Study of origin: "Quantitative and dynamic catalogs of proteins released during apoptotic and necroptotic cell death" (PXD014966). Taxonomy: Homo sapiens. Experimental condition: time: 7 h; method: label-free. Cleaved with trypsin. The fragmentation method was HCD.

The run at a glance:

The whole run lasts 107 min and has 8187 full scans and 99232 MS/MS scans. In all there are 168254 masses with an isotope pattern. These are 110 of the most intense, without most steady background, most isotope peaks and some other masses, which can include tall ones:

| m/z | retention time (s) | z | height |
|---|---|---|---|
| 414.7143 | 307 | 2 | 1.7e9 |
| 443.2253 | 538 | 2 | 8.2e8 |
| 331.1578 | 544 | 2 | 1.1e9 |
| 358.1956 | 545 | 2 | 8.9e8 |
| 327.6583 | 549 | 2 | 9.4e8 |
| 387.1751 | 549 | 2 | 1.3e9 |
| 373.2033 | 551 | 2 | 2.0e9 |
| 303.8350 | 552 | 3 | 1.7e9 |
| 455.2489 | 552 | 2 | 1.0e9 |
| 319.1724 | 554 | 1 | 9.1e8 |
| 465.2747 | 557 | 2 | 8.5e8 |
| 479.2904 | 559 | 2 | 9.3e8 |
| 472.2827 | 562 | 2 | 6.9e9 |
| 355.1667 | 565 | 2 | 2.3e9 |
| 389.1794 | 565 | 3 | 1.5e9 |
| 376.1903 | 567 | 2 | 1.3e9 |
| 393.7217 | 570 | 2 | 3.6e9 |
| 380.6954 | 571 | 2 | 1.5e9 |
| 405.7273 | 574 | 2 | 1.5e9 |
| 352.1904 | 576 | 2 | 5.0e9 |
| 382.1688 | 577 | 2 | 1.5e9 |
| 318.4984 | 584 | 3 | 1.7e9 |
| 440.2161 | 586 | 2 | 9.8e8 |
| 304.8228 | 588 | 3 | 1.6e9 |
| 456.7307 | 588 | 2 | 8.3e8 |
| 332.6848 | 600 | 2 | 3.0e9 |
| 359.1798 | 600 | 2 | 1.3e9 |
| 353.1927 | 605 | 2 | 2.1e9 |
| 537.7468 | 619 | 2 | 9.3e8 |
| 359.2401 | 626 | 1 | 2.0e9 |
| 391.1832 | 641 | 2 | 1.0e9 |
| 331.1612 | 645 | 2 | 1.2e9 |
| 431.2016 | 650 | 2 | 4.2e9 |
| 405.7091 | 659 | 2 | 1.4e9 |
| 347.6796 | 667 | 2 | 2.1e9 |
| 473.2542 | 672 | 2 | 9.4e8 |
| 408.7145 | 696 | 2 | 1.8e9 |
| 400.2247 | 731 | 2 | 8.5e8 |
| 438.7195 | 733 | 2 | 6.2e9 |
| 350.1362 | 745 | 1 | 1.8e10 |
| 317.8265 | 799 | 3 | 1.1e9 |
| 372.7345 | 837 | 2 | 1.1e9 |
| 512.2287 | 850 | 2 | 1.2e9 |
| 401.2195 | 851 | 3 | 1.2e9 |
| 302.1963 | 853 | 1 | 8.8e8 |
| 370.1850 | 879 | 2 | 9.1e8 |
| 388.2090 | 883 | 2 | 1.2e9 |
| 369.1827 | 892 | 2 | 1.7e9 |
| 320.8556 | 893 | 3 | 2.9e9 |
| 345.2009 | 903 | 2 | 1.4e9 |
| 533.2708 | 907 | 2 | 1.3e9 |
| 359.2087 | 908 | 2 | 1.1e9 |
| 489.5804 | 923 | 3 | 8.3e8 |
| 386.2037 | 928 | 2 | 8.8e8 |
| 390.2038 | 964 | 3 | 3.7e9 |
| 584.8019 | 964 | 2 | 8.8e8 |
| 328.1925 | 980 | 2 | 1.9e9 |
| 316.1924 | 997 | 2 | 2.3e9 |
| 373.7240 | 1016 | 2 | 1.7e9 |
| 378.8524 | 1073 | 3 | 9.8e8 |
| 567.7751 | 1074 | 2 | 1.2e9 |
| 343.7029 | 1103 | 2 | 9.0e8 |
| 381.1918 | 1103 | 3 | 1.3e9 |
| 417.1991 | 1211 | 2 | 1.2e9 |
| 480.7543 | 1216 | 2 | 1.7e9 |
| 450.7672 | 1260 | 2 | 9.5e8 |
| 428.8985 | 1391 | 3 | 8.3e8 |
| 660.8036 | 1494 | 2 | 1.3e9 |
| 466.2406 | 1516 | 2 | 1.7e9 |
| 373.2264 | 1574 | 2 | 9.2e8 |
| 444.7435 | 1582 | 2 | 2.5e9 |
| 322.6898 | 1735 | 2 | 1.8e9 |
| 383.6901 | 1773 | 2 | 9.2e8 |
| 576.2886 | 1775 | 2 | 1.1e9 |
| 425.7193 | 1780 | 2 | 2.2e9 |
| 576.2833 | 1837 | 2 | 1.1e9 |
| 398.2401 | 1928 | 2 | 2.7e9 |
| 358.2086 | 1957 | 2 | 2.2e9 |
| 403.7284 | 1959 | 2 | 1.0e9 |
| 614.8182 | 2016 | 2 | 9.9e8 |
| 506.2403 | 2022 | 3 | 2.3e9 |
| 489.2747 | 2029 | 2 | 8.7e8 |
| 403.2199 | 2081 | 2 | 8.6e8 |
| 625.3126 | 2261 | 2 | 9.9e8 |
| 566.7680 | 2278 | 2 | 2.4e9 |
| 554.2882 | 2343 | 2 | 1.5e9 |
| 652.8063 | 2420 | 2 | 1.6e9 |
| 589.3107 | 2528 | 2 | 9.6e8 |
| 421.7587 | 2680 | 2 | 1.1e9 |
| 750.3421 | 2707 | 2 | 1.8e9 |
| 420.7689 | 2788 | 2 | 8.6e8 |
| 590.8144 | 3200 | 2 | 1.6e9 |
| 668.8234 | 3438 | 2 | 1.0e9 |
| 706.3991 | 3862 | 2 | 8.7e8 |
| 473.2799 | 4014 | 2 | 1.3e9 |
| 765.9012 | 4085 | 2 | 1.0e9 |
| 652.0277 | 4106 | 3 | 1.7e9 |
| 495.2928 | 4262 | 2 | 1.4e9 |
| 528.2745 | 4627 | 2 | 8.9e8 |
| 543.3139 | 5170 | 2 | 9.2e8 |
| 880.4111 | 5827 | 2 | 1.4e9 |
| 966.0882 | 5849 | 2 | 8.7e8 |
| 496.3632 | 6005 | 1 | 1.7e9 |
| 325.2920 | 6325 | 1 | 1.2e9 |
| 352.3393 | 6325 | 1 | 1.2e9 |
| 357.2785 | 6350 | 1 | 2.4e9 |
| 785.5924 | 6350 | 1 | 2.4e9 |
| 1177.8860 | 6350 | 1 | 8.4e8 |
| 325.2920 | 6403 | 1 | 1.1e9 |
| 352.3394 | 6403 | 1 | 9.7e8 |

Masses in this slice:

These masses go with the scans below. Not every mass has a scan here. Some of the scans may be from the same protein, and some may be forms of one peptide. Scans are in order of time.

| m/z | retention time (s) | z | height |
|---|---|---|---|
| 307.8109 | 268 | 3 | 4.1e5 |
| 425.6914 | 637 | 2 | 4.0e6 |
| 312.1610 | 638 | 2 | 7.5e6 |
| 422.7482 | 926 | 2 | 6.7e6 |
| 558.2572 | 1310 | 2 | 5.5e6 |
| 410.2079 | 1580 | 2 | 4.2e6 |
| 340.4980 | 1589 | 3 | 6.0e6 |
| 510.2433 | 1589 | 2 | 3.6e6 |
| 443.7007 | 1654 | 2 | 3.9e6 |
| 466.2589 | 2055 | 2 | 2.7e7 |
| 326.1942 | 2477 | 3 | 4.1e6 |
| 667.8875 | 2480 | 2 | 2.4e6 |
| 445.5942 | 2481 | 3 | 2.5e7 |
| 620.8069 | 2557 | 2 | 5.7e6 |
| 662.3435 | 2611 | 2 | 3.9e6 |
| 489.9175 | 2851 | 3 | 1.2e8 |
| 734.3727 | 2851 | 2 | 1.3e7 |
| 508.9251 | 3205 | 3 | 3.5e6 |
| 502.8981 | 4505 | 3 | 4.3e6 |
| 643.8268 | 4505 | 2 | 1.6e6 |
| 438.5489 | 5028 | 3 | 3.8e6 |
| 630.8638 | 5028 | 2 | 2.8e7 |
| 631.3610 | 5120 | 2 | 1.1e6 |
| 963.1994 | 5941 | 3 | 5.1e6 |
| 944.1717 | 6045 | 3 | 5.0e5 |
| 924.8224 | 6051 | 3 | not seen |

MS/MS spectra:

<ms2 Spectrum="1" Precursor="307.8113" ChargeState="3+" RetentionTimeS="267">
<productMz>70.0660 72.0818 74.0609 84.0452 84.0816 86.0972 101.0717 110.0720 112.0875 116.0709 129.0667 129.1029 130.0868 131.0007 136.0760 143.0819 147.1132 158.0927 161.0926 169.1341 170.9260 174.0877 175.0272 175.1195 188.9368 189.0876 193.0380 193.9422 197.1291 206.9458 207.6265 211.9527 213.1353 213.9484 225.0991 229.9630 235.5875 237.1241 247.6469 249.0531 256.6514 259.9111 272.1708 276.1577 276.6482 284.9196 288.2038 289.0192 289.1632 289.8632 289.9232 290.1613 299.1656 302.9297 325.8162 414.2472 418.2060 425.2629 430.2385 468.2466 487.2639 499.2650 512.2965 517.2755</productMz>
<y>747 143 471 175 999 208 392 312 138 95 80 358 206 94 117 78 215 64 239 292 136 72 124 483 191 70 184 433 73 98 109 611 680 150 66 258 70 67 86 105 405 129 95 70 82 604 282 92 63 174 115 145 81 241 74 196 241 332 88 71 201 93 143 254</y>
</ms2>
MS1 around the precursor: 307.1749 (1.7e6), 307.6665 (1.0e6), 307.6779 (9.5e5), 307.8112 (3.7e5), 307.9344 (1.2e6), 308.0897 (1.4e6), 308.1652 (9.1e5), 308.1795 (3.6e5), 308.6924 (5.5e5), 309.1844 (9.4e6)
Possible peptides:
- TYSSGHNR (0.80)
Marked peaks: y1 at 175.1195 | y2 at 289.1632 | y1-NH3 at 158.0927 | a1 at 74.0609 | a2 at 237.1241 | immonium H at 110.0720 | immonium R-NH3 at 112.0875 | immonium Y at 136.0760

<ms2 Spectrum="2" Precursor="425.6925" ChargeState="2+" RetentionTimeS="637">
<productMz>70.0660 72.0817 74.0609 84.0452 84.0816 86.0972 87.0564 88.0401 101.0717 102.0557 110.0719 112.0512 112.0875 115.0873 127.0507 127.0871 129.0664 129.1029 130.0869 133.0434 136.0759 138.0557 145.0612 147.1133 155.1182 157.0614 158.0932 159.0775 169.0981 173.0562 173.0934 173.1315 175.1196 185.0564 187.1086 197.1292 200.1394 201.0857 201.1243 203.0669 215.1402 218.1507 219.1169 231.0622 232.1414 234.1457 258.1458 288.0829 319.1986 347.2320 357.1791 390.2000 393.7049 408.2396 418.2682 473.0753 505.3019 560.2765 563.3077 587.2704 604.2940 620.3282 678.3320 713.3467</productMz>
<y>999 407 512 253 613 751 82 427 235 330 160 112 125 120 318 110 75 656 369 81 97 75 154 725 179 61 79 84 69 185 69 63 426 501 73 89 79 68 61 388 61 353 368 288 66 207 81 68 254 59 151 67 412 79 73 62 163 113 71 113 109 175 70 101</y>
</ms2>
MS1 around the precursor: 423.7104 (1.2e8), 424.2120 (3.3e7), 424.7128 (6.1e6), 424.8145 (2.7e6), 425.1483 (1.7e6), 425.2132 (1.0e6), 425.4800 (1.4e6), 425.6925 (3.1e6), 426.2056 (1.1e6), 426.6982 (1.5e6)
Possible peptides:
- DDDSVTAK (0.99)
Marked peaks: y1 at 147.1133 | y2 at 218.1507 | y3 at 319.1986 | y4 at 418.2682 | y5 at 505.3019 | y6 at 620.3282 | b2 at 231.0622 | y1-H2O at 129.1029 | y1-NH3 at 130.0869 | y2-H2O at 200.1394 | y2-NH3 at 201.1243 | a1 at 88.0401 | a2 at 203.0669 | immonium V at 72.0817 | immonium T at 74.0609 | immonium K-NH3 at 84.0816

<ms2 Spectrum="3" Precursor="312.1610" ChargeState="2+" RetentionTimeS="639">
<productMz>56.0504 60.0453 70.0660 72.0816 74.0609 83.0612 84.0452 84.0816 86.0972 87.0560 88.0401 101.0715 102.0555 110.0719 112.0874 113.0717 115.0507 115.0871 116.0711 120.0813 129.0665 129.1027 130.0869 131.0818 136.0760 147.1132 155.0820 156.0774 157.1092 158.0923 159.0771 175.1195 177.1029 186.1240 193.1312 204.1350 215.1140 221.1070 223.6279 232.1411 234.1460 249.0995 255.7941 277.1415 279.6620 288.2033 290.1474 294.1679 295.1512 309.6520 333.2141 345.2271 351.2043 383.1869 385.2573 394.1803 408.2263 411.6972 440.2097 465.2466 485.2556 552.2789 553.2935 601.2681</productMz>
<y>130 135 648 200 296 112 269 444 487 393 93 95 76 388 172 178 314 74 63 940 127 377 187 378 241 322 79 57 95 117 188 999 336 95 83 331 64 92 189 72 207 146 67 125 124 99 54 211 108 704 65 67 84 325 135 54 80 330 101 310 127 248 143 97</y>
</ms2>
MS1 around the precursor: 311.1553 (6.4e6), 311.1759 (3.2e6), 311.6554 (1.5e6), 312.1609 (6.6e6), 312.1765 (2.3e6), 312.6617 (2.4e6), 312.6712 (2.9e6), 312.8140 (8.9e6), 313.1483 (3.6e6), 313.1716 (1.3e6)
Possible peptides:
- ASGGFGK (0.99)
Marked peaks: y1 at 147.1132 | y2 at 204.1350 | y3 at 351.2043 | y4 at 408.2263 | y5 at 465.2466 | y6 at 552.2789 | b2 at 159.0771 | y1-H2O at 129.1027 | y1-NH3 at 130.0869 | y2-H2O at 186.1240 | a2 at 131.0818 | immonium S at 60.0453 | immonium K-NH3 at 84.0816 | immonium F at 120.0813

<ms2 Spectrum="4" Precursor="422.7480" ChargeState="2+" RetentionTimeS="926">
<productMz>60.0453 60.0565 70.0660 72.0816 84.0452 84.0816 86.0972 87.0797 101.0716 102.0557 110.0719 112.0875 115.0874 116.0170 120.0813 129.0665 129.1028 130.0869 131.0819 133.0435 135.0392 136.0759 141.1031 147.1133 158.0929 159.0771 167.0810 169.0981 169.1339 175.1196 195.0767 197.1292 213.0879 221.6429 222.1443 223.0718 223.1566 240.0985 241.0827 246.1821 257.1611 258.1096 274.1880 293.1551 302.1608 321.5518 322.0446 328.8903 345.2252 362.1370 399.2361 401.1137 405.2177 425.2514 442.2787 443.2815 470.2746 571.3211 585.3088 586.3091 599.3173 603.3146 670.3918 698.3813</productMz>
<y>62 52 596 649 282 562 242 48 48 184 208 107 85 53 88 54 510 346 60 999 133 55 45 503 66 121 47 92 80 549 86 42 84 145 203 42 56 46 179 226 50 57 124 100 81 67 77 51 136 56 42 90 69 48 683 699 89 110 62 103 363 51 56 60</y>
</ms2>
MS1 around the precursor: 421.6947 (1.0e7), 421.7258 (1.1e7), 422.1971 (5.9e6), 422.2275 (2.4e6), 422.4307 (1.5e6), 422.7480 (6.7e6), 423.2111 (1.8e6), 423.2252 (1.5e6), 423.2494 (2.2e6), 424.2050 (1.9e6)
Possible peptides:
- RLEAEVK (0.80)
Marked peaks: y1 at 147.1133 | y2 at 246.1821 | b3 at 399.2361 | b4 at 470.2746 | b5 at 599.3173 | b6 at 698.3813 | y1-H2O at 129.1028 | y1-NH3 at 130.0869 | a4 at 442.2787 | a5 at 571.3211 | a6 at 670.3918 | immonium V at 72.0816 | immonium E-H2O at 84.0452 | immonium K-NH3 at 84.0816 | immonium L/I at 86.0972 | immonium E at 102.0557 | immonium R-NH3 at 112.0875

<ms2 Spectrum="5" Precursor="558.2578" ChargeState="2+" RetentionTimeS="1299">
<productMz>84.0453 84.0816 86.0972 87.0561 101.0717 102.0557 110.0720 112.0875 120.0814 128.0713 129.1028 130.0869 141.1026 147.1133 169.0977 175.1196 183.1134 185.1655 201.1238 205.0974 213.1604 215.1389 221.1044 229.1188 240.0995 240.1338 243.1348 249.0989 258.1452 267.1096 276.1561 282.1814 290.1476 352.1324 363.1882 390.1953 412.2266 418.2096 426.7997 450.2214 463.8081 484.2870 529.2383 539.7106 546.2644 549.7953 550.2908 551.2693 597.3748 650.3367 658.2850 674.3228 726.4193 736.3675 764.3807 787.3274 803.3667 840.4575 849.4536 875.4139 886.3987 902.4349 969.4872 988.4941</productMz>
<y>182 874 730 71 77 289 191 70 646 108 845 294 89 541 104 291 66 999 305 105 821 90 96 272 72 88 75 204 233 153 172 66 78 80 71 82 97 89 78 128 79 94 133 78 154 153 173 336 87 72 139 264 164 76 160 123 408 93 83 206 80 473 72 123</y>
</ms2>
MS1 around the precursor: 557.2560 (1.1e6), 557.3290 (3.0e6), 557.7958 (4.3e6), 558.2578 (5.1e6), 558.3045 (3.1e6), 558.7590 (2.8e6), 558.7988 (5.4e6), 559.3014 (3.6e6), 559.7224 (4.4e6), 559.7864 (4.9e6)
Possible peptides:
- FGM[+15.9949]NVTSSEK (0.99)
Marked peaks: y1 at 147.1133 | y2 at 276.1561 | y3 at 363.1882 | y4 at 450.2214 | y5 at 551.2693 | y6 at 650.3367 | y7 at 764.3807 | b2 at 205.0974 | b3 at 352.1324 | y1-H2O at 129.1028 | y1-NH3 at 130.0869 | y2-H2O at 258.1452 | immonium E-H2O at 84.0453 | immonium K-NH3 at 84.0816 | immonium N at 87.0561 | immonium E at 102.0557 | immonium F at 120.0814
Likely also present: VLVEQQQDR [z=2] - y1 at 175.1196 | b2 at 213.1604 | y2 at 290.1476 | y4 at 546.2644 | y5 at 674.3228 | y6 at 803.3667 | y7 at 902.4349

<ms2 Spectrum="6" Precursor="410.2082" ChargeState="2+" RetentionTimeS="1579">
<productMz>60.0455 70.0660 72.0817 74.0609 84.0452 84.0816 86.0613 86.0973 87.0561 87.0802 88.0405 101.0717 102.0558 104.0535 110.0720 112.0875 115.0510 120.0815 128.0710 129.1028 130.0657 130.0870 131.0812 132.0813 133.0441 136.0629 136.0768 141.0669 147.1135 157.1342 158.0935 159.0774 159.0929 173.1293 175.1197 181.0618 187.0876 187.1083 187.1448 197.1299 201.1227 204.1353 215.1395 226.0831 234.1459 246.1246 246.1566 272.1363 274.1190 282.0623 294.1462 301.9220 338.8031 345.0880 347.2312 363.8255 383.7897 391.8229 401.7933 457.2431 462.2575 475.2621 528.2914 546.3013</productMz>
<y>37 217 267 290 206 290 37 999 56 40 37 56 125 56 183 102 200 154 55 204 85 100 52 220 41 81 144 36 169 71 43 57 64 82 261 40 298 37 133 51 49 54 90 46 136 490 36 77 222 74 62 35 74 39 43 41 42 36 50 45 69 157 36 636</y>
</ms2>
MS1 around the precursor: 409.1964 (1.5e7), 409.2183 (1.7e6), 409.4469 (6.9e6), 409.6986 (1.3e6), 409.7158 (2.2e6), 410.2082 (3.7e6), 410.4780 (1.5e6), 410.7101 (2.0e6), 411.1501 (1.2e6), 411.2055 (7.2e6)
Possible peptides:
- SWASVNR (0.90)
Marked peaks: y1 at 175.1197 | y4 at 475.2621 | y5 at 546.3013 | b2 at 274.1190 | y1-NH3 at 158.0935 | y2-NH3 at 272.1363 | y4-H2O at 457.2431 | y5-H2O at 528.2914 | a1 at 60.0455 | a2 at 246.1246 | immonium V at 72.0817 | immonium N at 87.0561 | immonium R-NH3 at 112.0875 | immonium W at 159.0929

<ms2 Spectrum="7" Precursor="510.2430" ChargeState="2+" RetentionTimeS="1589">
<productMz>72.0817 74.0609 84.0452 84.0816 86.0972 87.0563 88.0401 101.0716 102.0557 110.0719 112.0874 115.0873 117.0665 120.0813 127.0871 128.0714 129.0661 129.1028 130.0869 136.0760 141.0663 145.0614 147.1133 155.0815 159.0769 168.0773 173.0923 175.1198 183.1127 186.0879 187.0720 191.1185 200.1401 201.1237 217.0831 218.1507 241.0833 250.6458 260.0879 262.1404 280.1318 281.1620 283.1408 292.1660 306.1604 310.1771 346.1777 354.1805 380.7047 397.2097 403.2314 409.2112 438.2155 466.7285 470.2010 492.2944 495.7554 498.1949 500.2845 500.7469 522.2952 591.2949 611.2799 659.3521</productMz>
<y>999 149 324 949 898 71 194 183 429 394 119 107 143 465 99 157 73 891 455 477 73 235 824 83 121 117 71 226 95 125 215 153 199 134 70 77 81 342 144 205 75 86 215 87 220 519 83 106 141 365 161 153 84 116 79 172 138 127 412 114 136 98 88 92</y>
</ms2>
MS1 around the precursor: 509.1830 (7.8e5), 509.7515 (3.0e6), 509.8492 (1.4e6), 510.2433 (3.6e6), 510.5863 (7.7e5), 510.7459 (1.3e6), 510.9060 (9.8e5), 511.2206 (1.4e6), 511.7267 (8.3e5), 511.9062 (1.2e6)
Possible peptides:
- SGDTHLFDK (0.99)
Marked peaks: y1 at 147.1133 | y2 at 262.1404 | y3 at 409.2112 | y4 at 522.2952 | y5 at 659.3521 | y6(2+) at 380.7047 | y7(2+) at 438.2155 | y8(2+) at 466.7285 | b2 at 145.0614 | b3 at 260.0879 | b5 at 498.1949 | b6 at 611.2799 | y1-H2O at 129.1028 | y1-NH3 at 130.0869 | a2 at 117.0665 | a5 at 470.2010 | immonium T at 74.0609 | immonium K-NH3 at 84.0816 | immonium L/I at 86.0972 | immonium D at 88.0401 | immonium H at 110.0719 | immonium F at 120.0813

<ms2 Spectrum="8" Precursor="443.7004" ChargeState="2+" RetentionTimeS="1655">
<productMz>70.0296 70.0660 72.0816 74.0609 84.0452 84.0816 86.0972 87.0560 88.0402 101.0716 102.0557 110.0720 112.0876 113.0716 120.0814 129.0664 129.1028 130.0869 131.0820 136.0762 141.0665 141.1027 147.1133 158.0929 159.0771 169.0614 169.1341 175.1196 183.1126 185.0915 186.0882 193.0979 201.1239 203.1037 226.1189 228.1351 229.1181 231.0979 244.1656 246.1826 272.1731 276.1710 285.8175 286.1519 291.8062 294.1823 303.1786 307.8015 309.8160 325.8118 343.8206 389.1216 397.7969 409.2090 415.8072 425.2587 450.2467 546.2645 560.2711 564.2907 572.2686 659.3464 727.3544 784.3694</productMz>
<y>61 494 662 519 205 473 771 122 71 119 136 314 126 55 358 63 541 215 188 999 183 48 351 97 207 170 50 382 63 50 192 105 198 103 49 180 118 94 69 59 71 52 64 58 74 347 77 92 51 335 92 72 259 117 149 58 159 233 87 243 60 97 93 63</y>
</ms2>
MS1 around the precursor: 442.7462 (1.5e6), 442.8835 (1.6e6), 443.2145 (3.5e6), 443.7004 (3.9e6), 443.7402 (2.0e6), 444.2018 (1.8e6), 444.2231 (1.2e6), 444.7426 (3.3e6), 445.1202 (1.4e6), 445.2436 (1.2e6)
Possible peptides:
- ANEYDFK (0.99)
Marked peaks: y1 at 147.1133 | y2 at 294.1823 | y3 at 409.2090 | y4 at 572.2686 | b2 at 186.0882 | y1-H2O at 129.1028 | y1-NH3 at 130.0869 | y2-H2O at 276.1710 | b2-NH3 at 169.0614 | a2 at 158.0929 | immonium E-H2O at 84.0452 | immonium K-NH3 at 84.0816 | immonium N at 87.0560 | immonium D at 88.0402 | immonium E at 102.0557 | immonium F at 120.0814 | immonium Y at 136.0762

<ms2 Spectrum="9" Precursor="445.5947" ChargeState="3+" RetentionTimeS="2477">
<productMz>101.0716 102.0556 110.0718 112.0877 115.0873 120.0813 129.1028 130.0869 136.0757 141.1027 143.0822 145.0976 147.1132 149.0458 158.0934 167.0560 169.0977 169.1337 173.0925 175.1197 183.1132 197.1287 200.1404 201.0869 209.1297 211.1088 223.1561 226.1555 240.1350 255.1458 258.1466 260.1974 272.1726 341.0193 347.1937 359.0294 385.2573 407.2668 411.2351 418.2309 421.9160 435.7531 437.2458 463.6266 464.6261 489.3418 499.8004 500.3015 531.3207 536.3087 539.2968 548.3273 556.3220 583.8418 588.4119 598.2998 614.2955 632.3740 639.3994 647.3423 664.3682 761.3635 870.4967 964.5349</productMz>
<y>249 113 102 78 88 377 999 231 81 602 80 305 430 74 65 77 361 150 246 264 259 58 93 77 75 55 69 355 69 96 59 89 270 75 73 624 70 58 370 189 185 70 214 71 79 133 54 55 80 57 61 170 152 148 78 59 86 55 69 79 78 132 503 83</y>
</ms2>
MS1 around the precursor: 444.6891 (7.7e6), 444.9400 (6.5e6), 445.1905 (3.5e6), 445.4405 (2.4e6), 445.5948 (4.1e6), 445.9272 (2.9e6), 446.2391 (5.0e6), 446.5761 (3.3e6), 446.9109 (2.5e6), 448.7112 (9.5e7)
Possible peptides:
- APAPKPELIAAEK (0.99)
Marked peaks: y1 at 147.1132 | y3 at 347.1937 | y4 at 418.2309 | y5 at 531.3207 | y8 at 870.4967 | y8(2+) at 435.7531 | y9(2+) at 499.8004 | y10(2+) at 548.3273 | y11(2+) at 583.8418 | y12(2+) at 632.3740 | y12(3+) at 421.9160 | b2 at 169.0977 | b3 at 240.1350 | y1-H2O at 129.1028 | y1-NH3 at 130.0869 | y2-H2O at 258.1466 | a2 at 141.1027 | immonium E at 102.0556 | y9(2+) M+1 at 500.3015

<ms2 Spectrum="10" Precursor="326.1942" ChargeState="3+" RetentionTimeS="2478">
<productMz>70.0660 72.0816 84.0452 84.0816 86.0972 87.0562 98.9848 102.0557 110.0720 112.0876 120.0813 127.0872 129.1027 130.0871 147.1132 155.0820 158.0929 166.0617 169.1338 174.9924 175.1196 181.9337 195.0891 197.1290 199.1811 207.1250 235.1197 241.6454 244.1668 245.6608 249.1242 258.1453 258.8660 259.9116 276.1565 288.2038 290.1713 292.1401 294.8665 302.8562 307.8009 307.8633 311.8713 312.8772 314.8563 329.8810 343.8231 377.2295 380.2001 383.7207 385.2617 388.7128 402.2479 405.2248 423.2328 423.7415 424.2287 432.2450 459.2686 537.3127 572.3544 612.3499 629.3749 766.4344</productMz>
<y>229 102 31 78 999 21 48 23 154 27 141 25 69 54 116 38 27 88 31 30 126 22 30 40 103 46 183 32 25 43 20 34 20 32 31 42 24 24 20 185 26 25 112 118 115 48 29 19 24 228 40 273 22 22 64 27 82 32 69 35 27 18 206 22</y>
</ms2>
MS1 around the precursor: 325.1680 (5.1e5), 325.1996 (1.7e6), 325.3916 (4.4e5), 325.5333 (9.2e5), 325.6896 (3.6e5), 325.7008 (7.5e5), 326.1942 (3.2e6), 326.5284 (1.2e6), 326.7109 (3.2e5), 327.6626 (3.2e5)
Possible peptides:
- LPHGLGNLR (0.99)
Marked peaks: y1 at 175.1196 | y2 at 288.2038 | y3 at 402.2479 | y4 at 459.2686 | y5 at 572.3544 | y6 at 629.3749 | y7 at 766.4344 | y7(2+) at 383.7207 | y8(2+) at 432.2450 | b4 at 405.2248 | y1-NH3 at 158.0929 | y6-NH3 at 612.3499 | a4 at 377.2295 | int(HG) at 195.0891 | int(PH-CO) at 207.1250 | int(PH) at 235.1197 | int(PHG) at 292.1401 | immonium P at 70.0660 | immonium L/I at 86.0972 | immonium N at 87.0562 | immonium H at 110.0720 | immonium R-NH3 at 112.0876

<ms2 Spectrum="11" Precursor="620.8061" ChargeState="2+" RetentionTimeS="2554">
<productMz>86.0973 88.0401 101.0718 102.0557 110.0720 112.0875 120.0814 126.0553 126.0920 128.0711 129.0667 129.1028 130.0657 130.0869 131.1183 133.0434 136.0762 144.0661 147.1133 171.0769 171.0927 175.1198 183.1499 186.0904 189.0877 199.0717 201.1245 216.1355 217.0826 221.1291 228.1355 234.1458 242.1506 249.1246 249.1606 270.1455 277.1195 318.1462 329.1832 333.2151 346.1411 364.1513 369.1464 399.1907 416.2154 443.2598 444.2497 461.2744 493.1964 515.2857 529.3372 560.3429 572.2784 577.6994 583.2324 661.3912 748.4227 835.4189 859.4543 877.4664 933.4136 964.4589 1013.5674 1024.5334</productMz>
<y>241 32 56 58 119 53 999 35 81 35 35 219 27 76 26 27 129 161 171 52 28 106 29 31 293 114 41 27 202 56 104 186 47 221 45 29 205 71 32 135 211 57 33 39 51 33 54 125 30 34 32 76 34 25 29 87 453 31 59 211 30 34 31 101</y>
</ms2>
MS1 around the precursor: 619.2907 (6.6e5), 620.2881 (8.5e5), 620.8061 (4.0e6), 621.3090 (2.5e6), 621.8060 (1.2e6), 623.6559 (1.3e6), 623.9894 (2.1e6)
Possible peptides:
- DTFESTVQVSK (0.99)
Marked peaks: y1 at 147.1133 | y2 at 234.1458 | y3 at 333.2151 | y4 at 461.2744 | y5 at 560.3429 | y6 at 661.3912 | y7 at 748.4227 | y8 at 877.4664 | y9 at 1024.5334 | b2 at 217.0826 | b3 at 364.1513 | b4 at 493.1964 | y1-H2O at 129.1028 | y1-NH3 at 130.0869 | y2-H2O at 216.1355 | y4-H2O at 443.2598 | y4-NH3 at 444.2497 | y8-H2O at 859.4543 | b2-H2O at 199.0717 | b3-H2O at 346.1411 | a1 at 88.0401 | a2 at 189.0877 | int(TV) at 201.1245 | int(TF-CO) at 221.1291 | int(VQ) at 228.1355 | int(TF) at 249.1246 | int(FE) at 277.1195 | int(TVQ) at 329.1832 | int(STVQ) at 416.2154 | immonium Q at 101.0718 | immonium E at 102.0557 | immonium F at 120.0814

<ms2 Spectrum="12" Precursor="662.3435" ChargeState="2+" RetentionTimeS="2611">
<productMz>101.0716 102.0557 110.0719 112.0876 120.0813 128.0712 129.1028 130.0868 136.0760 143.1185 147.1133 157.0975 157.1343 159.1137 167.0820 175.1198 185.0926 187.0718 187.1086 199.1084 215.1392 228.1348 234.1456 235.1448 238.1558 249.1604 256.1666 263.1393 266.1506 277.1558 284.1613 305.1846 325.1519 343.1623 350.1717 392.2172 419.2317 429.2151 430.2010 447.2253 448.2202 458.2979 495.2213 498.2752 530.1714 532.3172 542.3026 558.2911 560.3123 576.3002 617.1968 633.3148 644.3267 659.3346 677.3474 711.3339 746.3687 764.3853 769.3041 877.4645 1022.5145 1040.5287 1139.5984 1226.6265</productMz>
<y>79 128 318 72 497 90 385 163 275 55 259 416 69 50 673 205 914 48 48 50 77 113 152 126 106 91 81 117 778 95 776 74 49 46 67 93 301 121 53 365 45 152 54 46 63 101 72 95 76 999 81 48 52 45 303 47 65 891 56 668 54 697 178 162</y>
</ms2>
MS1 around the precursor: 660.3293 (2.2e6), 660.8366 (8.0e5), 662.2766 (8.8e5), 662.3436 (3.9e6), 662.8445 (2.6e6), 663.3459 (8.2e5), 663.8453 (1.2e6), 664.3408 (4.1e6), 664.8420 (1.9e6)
Possible peptides:
- PSVYLSTPSSASK (0.99)
Marked peaks: y1 at 147.1133 | y2 at 234.1456 | y3 at 305.1846 | y4 at 392.2172 | y6 at 576.3002 | y7 at 677.3474 | y8 at 764.3853 | y9 at 877.4645 | y10 at 1040.5287 | y11 at 1139.5984 | y12 at 1226.6265 | b2 at 185.0926 | b3 at 284.1613 | b4 at 447.2253 | b5 at 560.3123 | y1-H2O at 129.1028 | y1-NH3 at 130.0868 | y6-H2O at 558.2911 | y7-H2O at 659.3346 | y8-H2O at 746.3687 | y10-H2O at 1022.5145 | b2-H2O at 167.0820 | b3-H2O at 266.1506 | b4-H2O at 429.2151 | b5-H2O at 542.3026 | a2 at 157.0975 | a3 at 256.1666 | a4 at 419.2317 | a5 at 532.3172 | int(SV-CO) at 159.1137 | int(SV) at 187.1086 | int(TP) at 199.1084 | int(VY-CO) at 235.1448 | int(YL-CO) at 249.1604 | int(VY) at 263.1393 | int(YL) at 277.1558 | int(PSSA) at 343.1623 | int(SVY) at 350.1717 | immonium Y at 136.0760

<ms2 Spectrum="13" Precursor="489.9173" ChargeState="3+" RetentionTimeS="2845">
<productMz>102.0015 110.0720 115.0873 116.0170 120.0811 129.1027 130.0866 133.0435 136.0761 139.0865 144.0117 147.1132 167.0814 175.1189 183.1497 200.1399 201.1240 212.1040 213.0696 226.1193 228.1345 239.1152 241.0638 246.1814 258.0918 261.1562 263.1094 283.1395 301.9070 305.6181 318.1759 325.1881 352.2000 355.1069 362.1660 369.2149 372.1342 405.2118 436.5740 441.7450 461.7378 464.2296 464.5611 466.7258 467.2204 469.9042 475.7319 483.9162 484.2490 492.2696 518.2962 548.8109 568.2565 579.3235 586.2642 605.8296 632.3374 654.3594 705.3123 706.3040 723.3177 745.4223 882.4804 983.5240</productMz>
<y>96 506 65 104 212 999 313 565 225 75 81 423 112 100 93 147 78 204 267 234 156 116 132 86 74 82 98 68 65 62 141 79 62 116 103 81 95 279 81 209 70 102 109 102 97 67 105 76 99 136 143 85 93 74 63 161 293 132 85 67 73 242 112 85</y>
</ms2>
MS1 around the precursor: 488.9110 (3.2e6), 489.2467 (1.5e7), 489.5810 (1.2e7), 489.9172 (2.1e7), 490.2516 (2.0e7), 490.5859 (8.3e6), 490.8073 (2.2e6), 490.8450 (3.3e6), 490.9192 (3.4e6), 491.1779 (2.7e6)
Possible peptides:
- C[+57.0215]PNLTHLNLSGNK (0.99)
Marked peaks: y1 at 147.1132 | y2 at 261.1562 | y3 at 318.1759 | y4 at 405.2118 | y5 at 518.2962 | y6 at 632.3374 | y7 at 745.4223 | y8 at 882.4804 | y8(2+) at 441.7450 | y9 at 983.5240 | y9(2+) at 492.2696 | y10(2+) at 548.8109 | y11(2+) at 605.8296 | y12(2+) at 654.3594 | y12(3+) at 436.5740 | b2 at 258.0918 | b3 at 372.1342 | b5 at 586.2642 | b6 at 723.3177 | b6(2+) at 362.1660 | b8(2+) at 475.7319 | y1-H2O at 129.1027 | y1-NH3 at 130.0866 | b3-NH3 at 355.1069 | b5-H2O at 568.2565 | b6-H2O at 705.3123 | b6-NH3 at 706.3040 | b8-H2O(2+) at 466.7258 | b8-NH3(2+) at 467.2204 | a1 at 133.0435 | precursor-H2O(3+) at 483.9162 | precursor-NH3(3+) at 484.2490 | int(NL-CO) at 200.1399 | int(LS) at 201.1240 | int(PN) at 212.1040 | int(NL) at 228.1345 | int(TH) at 239.1152 | int(PNL) at 325.1881 | int(LTH) at 352.2000 | immonium H at 110.0720

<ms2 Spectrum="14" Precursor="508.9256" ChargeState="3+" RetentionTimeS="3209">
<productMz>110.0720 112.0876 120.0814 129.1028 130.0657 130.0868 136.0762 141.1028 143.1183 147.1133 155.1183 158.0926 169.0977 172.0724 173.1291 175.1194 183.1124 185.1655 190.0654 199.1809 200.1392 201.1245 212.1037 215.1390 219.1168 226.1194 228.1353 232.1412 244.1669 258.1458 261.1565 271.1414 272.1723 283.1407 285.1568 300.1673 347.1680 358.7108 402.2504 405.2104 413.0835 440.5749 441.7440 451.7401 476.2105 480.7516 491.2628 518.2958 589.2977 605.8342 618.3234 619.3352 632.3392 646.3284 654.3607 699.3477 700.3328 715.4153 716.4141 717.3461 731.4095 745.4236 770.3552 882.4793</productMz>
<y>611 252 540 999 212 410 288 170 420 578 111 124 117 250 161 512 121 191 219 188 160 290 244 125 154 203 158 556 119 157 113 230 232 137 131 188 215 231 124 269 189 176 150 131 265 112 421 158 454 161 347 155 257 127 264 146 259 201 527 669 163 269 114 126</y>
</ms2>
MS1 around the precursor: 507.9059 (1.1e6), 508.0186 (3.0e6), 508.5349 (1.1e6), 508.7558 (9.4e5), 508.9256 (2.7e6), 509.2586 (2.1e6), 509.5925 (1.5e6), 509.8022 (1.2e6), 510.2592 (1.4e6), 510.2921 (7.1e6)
Against scan 13, this peptide measures about 57.02 Da heavier. Shared peaks include that scan's y4, y5, y6, y7, y8, y8(2+), y11(2+) and y12(2+).
Possible peptides:
- [+57.0215]-C[+57.0215]PNLTHLNLSGNK (0.90)
Marked peaks: y1 at 147.1133 | y2 at 261.1565 | y4 at 405.2104 | y5 at 518.2958 | y6 at 632.3392 | y7 at 745.4236 | y8 at 882.4793 | y8(2+) at 441.7440 | y11(2+) at 605.8342 | y12(2+) at 654.3607 | y1-H2O at 129.1028 | y1-NH3 at 130.0868 | y3-H2O at 300.1673 | a1 at 190.0654 | int(LSG) at 258.1458 | immonium H at 110.0720

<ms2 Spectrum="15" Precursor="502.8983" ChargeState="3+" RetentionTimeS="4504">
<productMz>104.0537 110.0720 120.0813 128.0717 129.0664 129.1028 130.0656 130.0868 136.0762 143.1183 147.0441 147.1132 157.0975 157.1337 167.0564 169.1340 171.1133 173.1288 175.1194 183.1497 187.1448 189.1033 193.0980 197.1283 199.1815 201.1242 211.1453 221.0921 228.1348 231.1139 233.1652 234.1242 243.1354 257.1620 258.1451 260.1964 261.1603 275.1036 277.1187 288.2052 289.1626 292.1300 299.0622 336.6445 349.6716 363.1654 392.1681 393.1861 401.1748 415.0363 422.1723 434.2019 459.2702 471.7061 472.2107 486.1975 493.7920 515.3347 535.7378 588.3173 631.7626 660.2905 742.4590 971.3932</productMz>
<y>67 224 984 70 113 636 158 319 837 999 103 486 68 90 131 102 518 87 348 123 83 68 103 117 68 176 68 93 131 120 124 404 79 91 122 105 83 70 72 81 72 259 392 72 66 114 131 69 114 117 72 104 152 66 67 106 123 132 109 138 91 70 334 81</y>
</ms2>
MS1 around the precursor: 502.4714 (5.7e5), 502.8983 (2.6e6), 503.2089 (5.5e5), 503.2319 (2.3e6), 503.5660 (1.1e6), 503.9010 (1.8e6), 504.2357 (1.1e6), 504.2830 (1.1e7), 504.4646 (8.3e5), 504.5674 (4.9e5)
Possible peptides: none found

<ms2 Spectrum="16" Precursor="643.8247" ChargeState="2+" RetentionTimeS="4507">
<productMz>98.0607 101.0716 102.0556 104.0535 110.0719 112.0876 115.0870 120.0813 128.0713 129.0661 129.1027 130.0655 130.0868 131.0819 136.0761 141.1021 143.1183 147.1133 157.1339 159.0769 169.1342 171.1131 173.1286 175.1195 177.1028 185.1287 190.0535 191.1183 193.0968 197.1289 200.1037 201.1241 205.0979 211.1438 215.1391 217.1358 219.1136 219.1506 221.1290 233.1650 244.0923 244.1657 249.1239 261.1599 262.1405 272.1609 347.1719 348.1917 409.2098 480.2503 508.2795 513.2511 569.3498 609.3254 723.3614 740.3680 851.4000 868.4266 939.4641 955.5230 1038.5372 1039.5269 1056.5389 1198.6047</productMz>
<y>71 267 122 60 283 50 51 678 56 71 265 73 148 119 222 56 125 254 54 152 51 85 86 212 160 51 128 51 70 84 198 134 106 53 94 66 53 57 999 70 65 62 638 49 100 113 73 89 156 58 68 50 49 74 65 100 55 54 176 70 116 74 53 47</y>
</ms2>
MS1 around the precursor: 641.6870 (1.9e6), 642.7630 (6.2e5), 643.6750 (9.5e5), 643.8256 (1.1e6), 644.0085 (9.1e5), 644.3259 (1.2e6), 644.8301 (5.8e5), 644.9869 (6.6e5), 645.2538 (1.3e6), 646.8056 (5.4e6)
Possible peptides:
- TFVAQMTVFDK (0.99)
Marked peaks: y1 at 147.1133 | y2 at 262.1405 | y3 at 409.2098 | y4 at 508.2795 | y5 at 609.3254 | y6 at 740.3680 | y7 at 868.4266 | y8 at 939.4641 | y9 at 1038.5372 | b2 at 249.1239 | b3 at 348.1917 | y1-H2O at 129.1027 | y1-NH3 at 130.0868 | y7-NH3 at 851.4000 | a2 at 221.1290 | int(VA-CO) at 143.1183 | int(VA) at 171.1131 | int(TV-CO) at 173.1286 | int(AQ) at 200.1037 | int(TV) at 201.1241 | immonium Q at 101.0716 | immonium M at 104.0535 | immonium F at 120.0813

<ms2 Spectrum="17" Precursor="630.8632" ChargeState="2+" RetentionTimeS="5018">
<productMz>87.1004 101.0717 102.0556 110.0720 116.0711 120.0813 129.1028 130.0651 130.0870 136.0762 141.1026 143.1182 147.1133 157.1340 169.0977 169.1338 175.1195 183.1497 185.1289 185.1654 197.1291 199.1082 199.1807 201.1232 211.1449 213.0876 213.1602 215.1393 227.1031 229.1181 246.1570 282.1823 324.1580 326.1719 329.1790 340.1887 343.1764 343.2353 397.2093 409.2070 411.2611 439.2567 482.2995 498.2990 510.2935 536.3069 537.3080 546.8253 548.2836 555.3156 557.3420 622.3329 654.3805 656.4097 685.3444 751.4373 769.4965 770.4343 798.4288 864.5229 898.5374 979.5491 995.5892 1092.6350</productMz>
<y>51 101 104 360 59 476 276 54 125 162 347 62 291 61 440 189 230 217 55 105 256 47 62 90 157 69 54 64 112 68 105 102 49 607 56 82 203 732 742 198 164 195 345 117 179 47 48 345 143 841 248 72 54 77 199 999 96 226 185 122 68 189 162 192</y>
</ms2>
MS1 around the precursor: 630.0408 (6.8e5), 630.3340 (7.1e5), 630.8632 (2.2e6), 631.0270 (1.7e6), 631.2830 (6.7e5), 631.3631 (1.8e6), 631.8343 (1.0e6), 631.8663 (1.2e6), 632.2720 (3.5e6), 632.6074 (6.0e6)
Possible peptides:
- APLDIPVPDPVK (0.99)
Marked peaks: y1 at 147.1133 | y3 at 343.2353 | y5 at 555.3156 | y6 at 654.3805 | y7 at 751.4373 | y8 at 864.5229 | y9 at 979.5491 | y10 at 1092.6350 | y10(2+) at 546.8253 | b2 at 169.0977 | b3 at 282.1823 | b4 at 397.2093 | b5 at 510.2935 | y1-H2O at 129.1028 | y1-NH3 at 130.0870 | y5-H2O at 537.3080 | a2 at 141.1026 | a5 at 482.2995 | int(PV-CO) at 169.1338 | int(PL-CO) at 183.1497 | int(PV) at 197.1291 | int(LD-CO) at 201.1232 | int(PL) at 211.1449 | int(PD) at 213.0876 | int(LD) at 229.1181 | int(PLD) at 326.1719 | int(PVPD) at 409.2070 | int(PLDI) at 439.2567 | int(PLDIP) at 536.3069

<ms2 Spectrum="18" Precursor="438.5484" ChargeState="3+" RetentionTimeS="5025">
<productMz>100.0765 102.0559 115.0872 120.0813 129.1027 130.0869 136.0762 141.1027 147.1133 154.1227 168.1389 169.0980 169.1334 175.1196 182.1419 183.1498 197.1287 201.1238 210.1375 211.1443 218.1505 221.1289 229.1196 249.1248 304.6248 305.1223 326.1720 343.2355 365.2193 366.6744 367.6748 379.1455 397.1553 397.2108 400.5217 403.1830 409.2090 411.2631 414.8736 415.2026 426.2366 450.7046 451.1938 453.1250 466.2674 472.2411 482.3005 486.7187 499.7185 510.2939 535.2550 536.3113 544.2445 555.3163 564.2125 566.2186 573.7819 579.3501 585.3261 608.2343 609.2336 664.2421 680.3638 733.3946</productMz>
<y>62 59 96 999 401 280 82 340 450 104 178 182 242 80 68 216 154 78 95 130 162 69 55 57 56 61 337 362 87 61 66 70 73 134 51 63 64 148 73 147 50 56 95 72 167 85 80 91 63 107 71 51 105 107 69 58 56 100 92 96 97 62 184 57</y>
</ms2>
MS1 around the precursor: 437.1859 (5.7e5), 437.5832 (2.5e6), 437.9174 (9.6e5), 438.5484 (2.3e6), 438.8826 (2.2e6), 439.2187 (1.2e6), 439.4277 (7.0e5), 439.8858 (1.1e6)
Relative to scan 17, this peptide measures about 52.91 Da heavier. Recurring here: scan 17's b2, b4, b5, y1 and y3. Moved by the same mass: scan 17's y5 to 608.2343.
Possible peptides:
- APLDIPVPDPVK, carrying an iron(III) ion in place of three protons (+52.911 Da) at an undetermined site (0.90)
Marked peaks: y1 at 147.1133 | y3 at 343.2355 | y5 at 608.2343 | y11(3+) at 414.8736 | b2 at 169.0980 | b4 at 397.2108 | b5 at 510.2939 | y1-H2O at 129.1027 | y1-NH3 at 130.0869 | y8-NH3(2+) at 450.7046 | a2 at 141.1027 | a5 at 482.3005 | int(PLD) at 326.1720 | int(PLDIP) at 536.3113

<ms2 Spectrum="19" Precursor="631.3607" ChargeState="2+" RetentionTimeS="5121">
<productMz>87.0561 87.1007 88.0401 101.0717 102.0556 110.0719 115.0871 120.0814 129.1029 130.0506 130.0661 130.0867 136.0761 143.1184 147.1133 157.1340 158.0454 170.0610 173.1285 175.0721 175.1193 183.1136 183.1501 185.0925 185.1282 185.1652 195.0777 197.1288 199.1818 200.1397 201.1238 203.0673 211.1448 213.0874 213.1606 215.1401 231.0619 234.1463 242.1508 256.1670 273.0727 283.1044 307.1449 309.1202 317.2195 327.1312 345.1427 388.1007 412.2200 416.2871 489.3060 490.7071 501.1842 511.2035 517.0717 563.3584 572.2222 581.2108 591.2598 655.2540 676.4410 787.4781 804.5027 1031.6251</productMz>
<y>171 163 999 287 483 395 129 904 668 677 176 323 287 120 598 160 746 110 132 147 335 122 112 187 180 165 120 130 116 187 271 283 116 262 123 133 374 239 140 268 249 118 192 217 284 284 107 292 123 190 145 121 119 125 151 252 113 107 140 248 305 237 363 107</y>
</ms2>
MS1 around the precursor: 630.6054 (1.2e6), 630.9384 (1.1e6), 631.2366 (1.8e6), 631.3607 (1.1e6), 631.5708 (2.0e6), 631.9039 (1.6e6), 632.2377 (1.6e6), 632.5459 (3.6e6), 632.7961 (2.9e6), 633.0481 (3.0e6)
Possible peptides:
- ETNIQLFVGLK (0.99)
Marked peaks: y1 at 147.1133 | y3 at 317.2195 | y4 at 416.2871 | y5 at 563.3584 | y6 at 676.4410 | y7 at 804.5027 | y9 at 1031.6251 | b3 at 345.1427 | y1-H2O at 129.1029 | y1-NH3 at 130.0867 | y7-NH3 at 787.4781 | b2-H2O at 213.0874 | b3-H2O at 327.1312 | a1 at 102.0556 | immonium N at 87.0561 | immonium Q at 101.0717 | immonium F at 120.0814

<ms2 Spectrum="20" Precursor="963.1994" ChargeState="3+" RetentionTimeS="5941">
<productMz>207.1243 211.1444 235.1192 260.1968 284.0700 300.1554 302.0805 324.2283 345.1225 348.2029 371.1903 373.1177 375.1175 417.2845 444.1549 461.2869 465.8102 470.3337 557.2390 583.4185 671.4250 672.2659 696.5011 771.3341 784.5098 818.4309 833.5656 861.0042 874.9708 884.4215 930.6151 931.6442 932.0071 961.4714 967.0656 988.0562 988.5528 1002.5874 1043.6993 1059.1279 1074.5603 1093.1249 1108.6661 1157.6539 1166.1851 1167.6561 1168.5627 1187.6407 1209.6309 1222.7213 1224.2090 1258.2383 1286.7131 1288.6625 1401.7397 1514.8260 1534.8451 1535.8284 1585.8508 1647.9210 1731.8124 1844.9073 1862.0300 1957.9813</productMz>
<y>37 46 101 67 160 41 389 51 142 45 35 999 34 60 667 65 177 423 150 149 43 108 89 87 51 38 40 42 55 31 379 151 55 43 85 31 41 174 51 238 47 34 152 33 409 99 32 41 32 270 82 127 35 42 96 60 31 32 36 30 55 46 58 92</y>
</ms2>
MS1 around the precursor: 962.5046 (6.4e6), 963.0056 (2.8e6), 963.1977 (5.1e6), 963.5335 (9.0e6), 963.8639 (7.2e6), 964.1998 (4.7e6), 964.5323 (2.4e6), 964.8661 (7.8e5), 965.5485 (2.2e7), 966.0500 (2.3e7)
Possible peptides:
- C[+39.9949]SAAALDVLANVYRDELLPHILPLLK (0.70)
Marked peaks: y2 at 260.1968 | y4 at 470.3337 | y5 at 583.4185 | y6 at 696.5011 | y7 at 833.5656 | y7(2+) at 417.2845 | y8 at 930.6151 | y8(2+) at 465.8102 | y9 at 1043.6993 | y16(2+) at 967.0656 | y17(2+) at 1002.5874 | y18(2+) at 1059.1279 | y19(2+) at 1108.6661 | y20(2+) at 1166.1851 | y21(2+) at 1222.7213 | y22(2+) at 1258.2383 | b3 at 302.0805 | b4 at 373.1177 | b5 at 444.1549 | b6 at 557.2390 | b7 at 672.2659 | b8 at 771.3341 | b9 at 884.4215 | b12 at 1168.5627 | b16 at 1731.8124 | b18 at 1957.9813 | b22(2+) at 1209.6309 | y20-NH3(2+) at 1157.6539 | b3-H2O at 284.0700 | a4 at 345.1225 | int(PH-CO) at 207.1243 | int(LP) at 211.1444 | int(PH) at 235.1192 | int(ALD) at 300.1554 | int(LLP) at 324.2283 | int(LPH) at 348.2029 | int(AALD) at 371.1903 | int(LLPH) at 461.2869 | int(PHILPL) at 671.4250

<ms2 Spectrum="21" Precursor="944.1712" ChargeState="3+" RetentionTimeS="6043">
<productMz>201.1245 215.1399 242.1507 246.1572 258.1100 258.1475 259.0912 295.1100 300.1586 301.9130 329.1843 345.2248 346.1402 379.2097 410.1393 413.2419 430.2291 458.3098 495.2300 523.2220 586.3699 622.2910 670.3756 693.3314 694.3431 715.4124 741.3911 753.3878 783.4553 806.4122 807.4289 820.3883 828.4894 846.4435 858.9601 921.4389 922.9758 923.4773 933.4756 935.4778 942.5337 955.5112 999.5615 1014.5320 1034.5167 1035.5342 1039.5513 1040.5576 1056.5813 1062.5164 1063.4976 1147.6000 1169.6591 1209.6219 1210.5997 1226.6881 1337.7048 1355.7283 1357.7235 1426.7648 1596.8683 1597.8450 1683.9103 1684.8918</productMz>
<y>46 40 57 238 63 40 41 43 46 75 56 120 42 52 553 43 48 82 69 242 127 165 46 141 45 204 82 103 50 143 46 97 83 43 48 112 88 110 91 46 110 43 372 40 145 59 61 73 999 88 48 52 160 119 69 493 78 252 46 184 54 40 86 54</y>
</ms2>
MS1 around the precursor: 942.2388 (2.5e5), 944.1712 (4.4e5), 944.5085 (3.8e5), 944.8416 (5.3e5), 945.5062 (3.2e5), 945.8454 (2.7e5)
Possible peptides:
- DFM[+15.9949]IVALDLLSGLAEGLGGNIEQLVAR (0.99)
Marked peaks: y2 at 246.1572 | y3 at 345.2248 | y4 at 458.3098 | y5 at 586.3699 | y6 at 715.4124 | y7 at 828.4894 | y8 at 942.5337 | y9 at 999.5615 | y10 at 1056.5813 | y11 at 1169.6591 | y12 at 1226.6881 | y13 at 1355.7283 | y14 at 1426.7648 | y16 at 1596.8683 | y17 at 1683.9103 | b3 at 410.1393 | b4 at 523.2220 | b5 at 622.2910 | b6 at 693.3314 | b7 at 806.4122 | b8 at 921.4389 | b9 at 1034.5167 | b10 at 1147.6000 | y10-NH3 at 1039.5513 | y13-H2O at 1337.7048 | b3-CH4SO at 346.1402 | b16-CH4SO at 1597.8450 | a4 at 495.2300 | int(LS) at 201.1245 | int(QL) at 242.1507 | int(EQ) at 258.1100 | int(LSG) at 258.1475 | int(FM[+15.9949]) at 295.1100 | int(SGLA) at 329.1843 | int(ALDL) at 413.2419 | y10-NH3 M+1 at 1040.5576

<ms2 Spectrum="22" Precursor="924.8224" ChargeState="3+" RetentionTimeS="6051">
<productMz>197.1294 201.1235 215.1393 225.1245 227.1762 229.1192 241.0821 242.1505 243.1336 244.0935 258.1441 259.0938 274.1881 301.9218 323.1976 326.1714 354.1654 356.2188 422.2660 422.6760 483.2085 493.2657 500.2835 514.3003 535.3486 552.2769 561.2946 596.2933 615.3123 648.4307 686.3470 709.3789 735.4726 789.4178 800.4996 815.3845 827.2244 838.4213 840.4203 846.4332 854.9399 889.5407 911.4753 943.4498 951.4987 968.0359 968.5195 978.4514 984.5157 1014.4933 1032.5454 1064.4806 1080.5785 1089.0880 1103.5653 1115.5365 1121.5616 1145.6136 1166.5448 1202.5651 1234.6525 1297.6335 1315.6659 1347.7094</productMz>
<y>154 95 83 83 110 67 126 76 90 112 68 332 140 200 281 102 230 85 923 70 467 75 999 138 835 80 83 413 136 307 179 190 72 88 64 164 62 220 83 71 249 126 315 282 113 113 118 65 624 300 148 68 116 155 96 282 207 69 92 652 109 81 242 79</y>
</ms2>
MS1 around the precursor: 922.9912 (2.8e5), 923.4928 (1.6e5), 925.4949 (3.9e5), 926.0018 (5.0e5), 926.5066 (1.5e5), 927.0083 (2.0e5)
Possible peptides:
- [-17.0265]-QIEELLELLMTEILHPSSQAPNGVK (0.99)
Marked peaks: y5 at 514.3003 | y10 at 984.5157 | y11 at 1121.5616 | y11(2+) at 561.2946 | y12 at 1234.6525 | y15(2+) at 789.4178 | y16(2+) at 854.9399 | y17(2+) at 911.4753 | y18(2+) at 968.0359 | y19(2+) at 1032.5454 | y20(2+) at 1089.0880 | y21(2+) at 1145.6136 | b2 at 225.1245 | b3 at 354.1654 | b4 at 483.2085 | b5 at 596.2933 | b6 at 709.3789 | b7 at 838.4213 | b8 at 951.4987 | y11-H2O at 1103.5653 | y11-H2O(2+) at 552.2769 | y16-NH3(2+) at 846.4332 | y20-NH3(2+) at 1080.5785 | a2 at 197.1294 | a3 at 326.1714 | int(ELL) at 356.2188

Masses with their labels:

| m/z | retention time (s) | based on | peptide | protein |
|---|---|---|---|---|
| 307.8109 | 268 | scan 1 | TYSSGHNR (uncertain) | SUZ12, if the peptide is right |
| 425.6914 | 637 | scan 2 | DDDSVTAK | GIT2 |
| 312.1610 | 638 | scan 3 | ASGGFGK | SHOC2 |
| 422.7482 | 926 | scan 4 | RLEAEVK (uncertain) | CENPF, if the peptide is right |
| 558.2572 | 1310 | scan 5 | FGM[+15.9949]NVTSSEK | MTMR14 |
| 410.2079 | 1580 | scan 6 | SWASVNR | GIT2 (or a close relative) |
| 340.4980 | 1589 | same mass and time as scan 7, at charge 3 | SGDTHLFDK | MTMR14 |
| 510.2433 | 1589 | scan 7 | SGDTHLFDK | MTMR14 |
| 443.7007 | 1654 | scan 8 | ANEYDFK | NUP133 |
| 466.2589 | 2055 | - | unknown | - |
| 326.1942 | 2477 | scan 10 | LPHGLGNLR | SHOC2 |
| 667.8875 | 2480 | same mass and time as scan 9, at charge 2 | APAPKPELIAAEK | CD2AP |
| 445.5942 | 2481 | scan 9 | APAPKPELIAAEK | CD2AP |
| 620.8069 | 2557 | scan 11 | DTFESTVQVSK | MTMR14 |
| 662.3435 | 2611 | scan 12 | PSVYLSTPSSASK | CD2AP |
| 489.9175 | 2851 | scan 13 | C[+57.0215]PNLTHLNLSGNK | ANP32A |
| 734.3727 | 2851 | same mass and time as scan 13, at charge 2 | C[+57.0215]PNLTHLNLSGNK | ANP32A |
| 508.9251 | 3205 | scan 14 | [+57.0215]-C[+57.0215]PNLTHLNLSGNK | ANP32A |
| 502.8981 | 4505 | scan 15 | unknown | - |
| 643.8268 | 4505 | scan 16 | TFVAQMTVFDK | SUZ12 |
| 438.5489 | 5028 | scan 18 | APLDIPVPDPVK + an iron(III) ion in place of three protons (+52.911 Da) (site open) | PSME1 |
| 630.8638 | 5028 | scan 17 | APLDIPVPDPVK | PSME1 |
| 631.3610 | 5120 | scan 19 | ETNIQLFVGLK | EEFSEC |
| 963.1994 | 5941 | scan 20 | C[+39.9949]SAAALDVLANVYRDELLPHILPLLK (uncertain) | TNPO1, if the peptide is right |
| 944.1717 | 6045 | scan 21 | DFM[+15.9949]IVALDLLSGLAEGLGGNIEQLVAR | TNPO1 |
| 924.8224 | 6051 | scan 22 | [-17.0265]-QIEELLELLMTEILHPSSQAPNGVK | RRP1 |

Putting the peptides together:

- Scans 2 and 6: 2 peptides of ARF GTPase-activating protein GIT2 (GIT2, Q14161). These scans cover residues 20-26 and 124-131 of its 759 residues. 1 of the peptides could also come from a close relative.
- Scans 3 and 10: 2 peptides of Leucine-rich repeat protein SHOC-2 (SHOC2, Q9UQ13). These scans cover residues 30-36 and 440-448 of its 582 residues.
- Scans 5, 7 and 11: 3 peptides of Phosphatidylinositol-3,5-bisphosphate 3-phosphatase MTMR14 (MTMR14, Q8NCE2). These scans cover residues 102-112, 186-194 and 223-232 of its 650 residues.
- Scans 9 and 12: 2 peptides of CD2-associated protein (CD2AP, Q9Y5K6). These scans cover residues 347-359 and 545-557 of its 639 residues.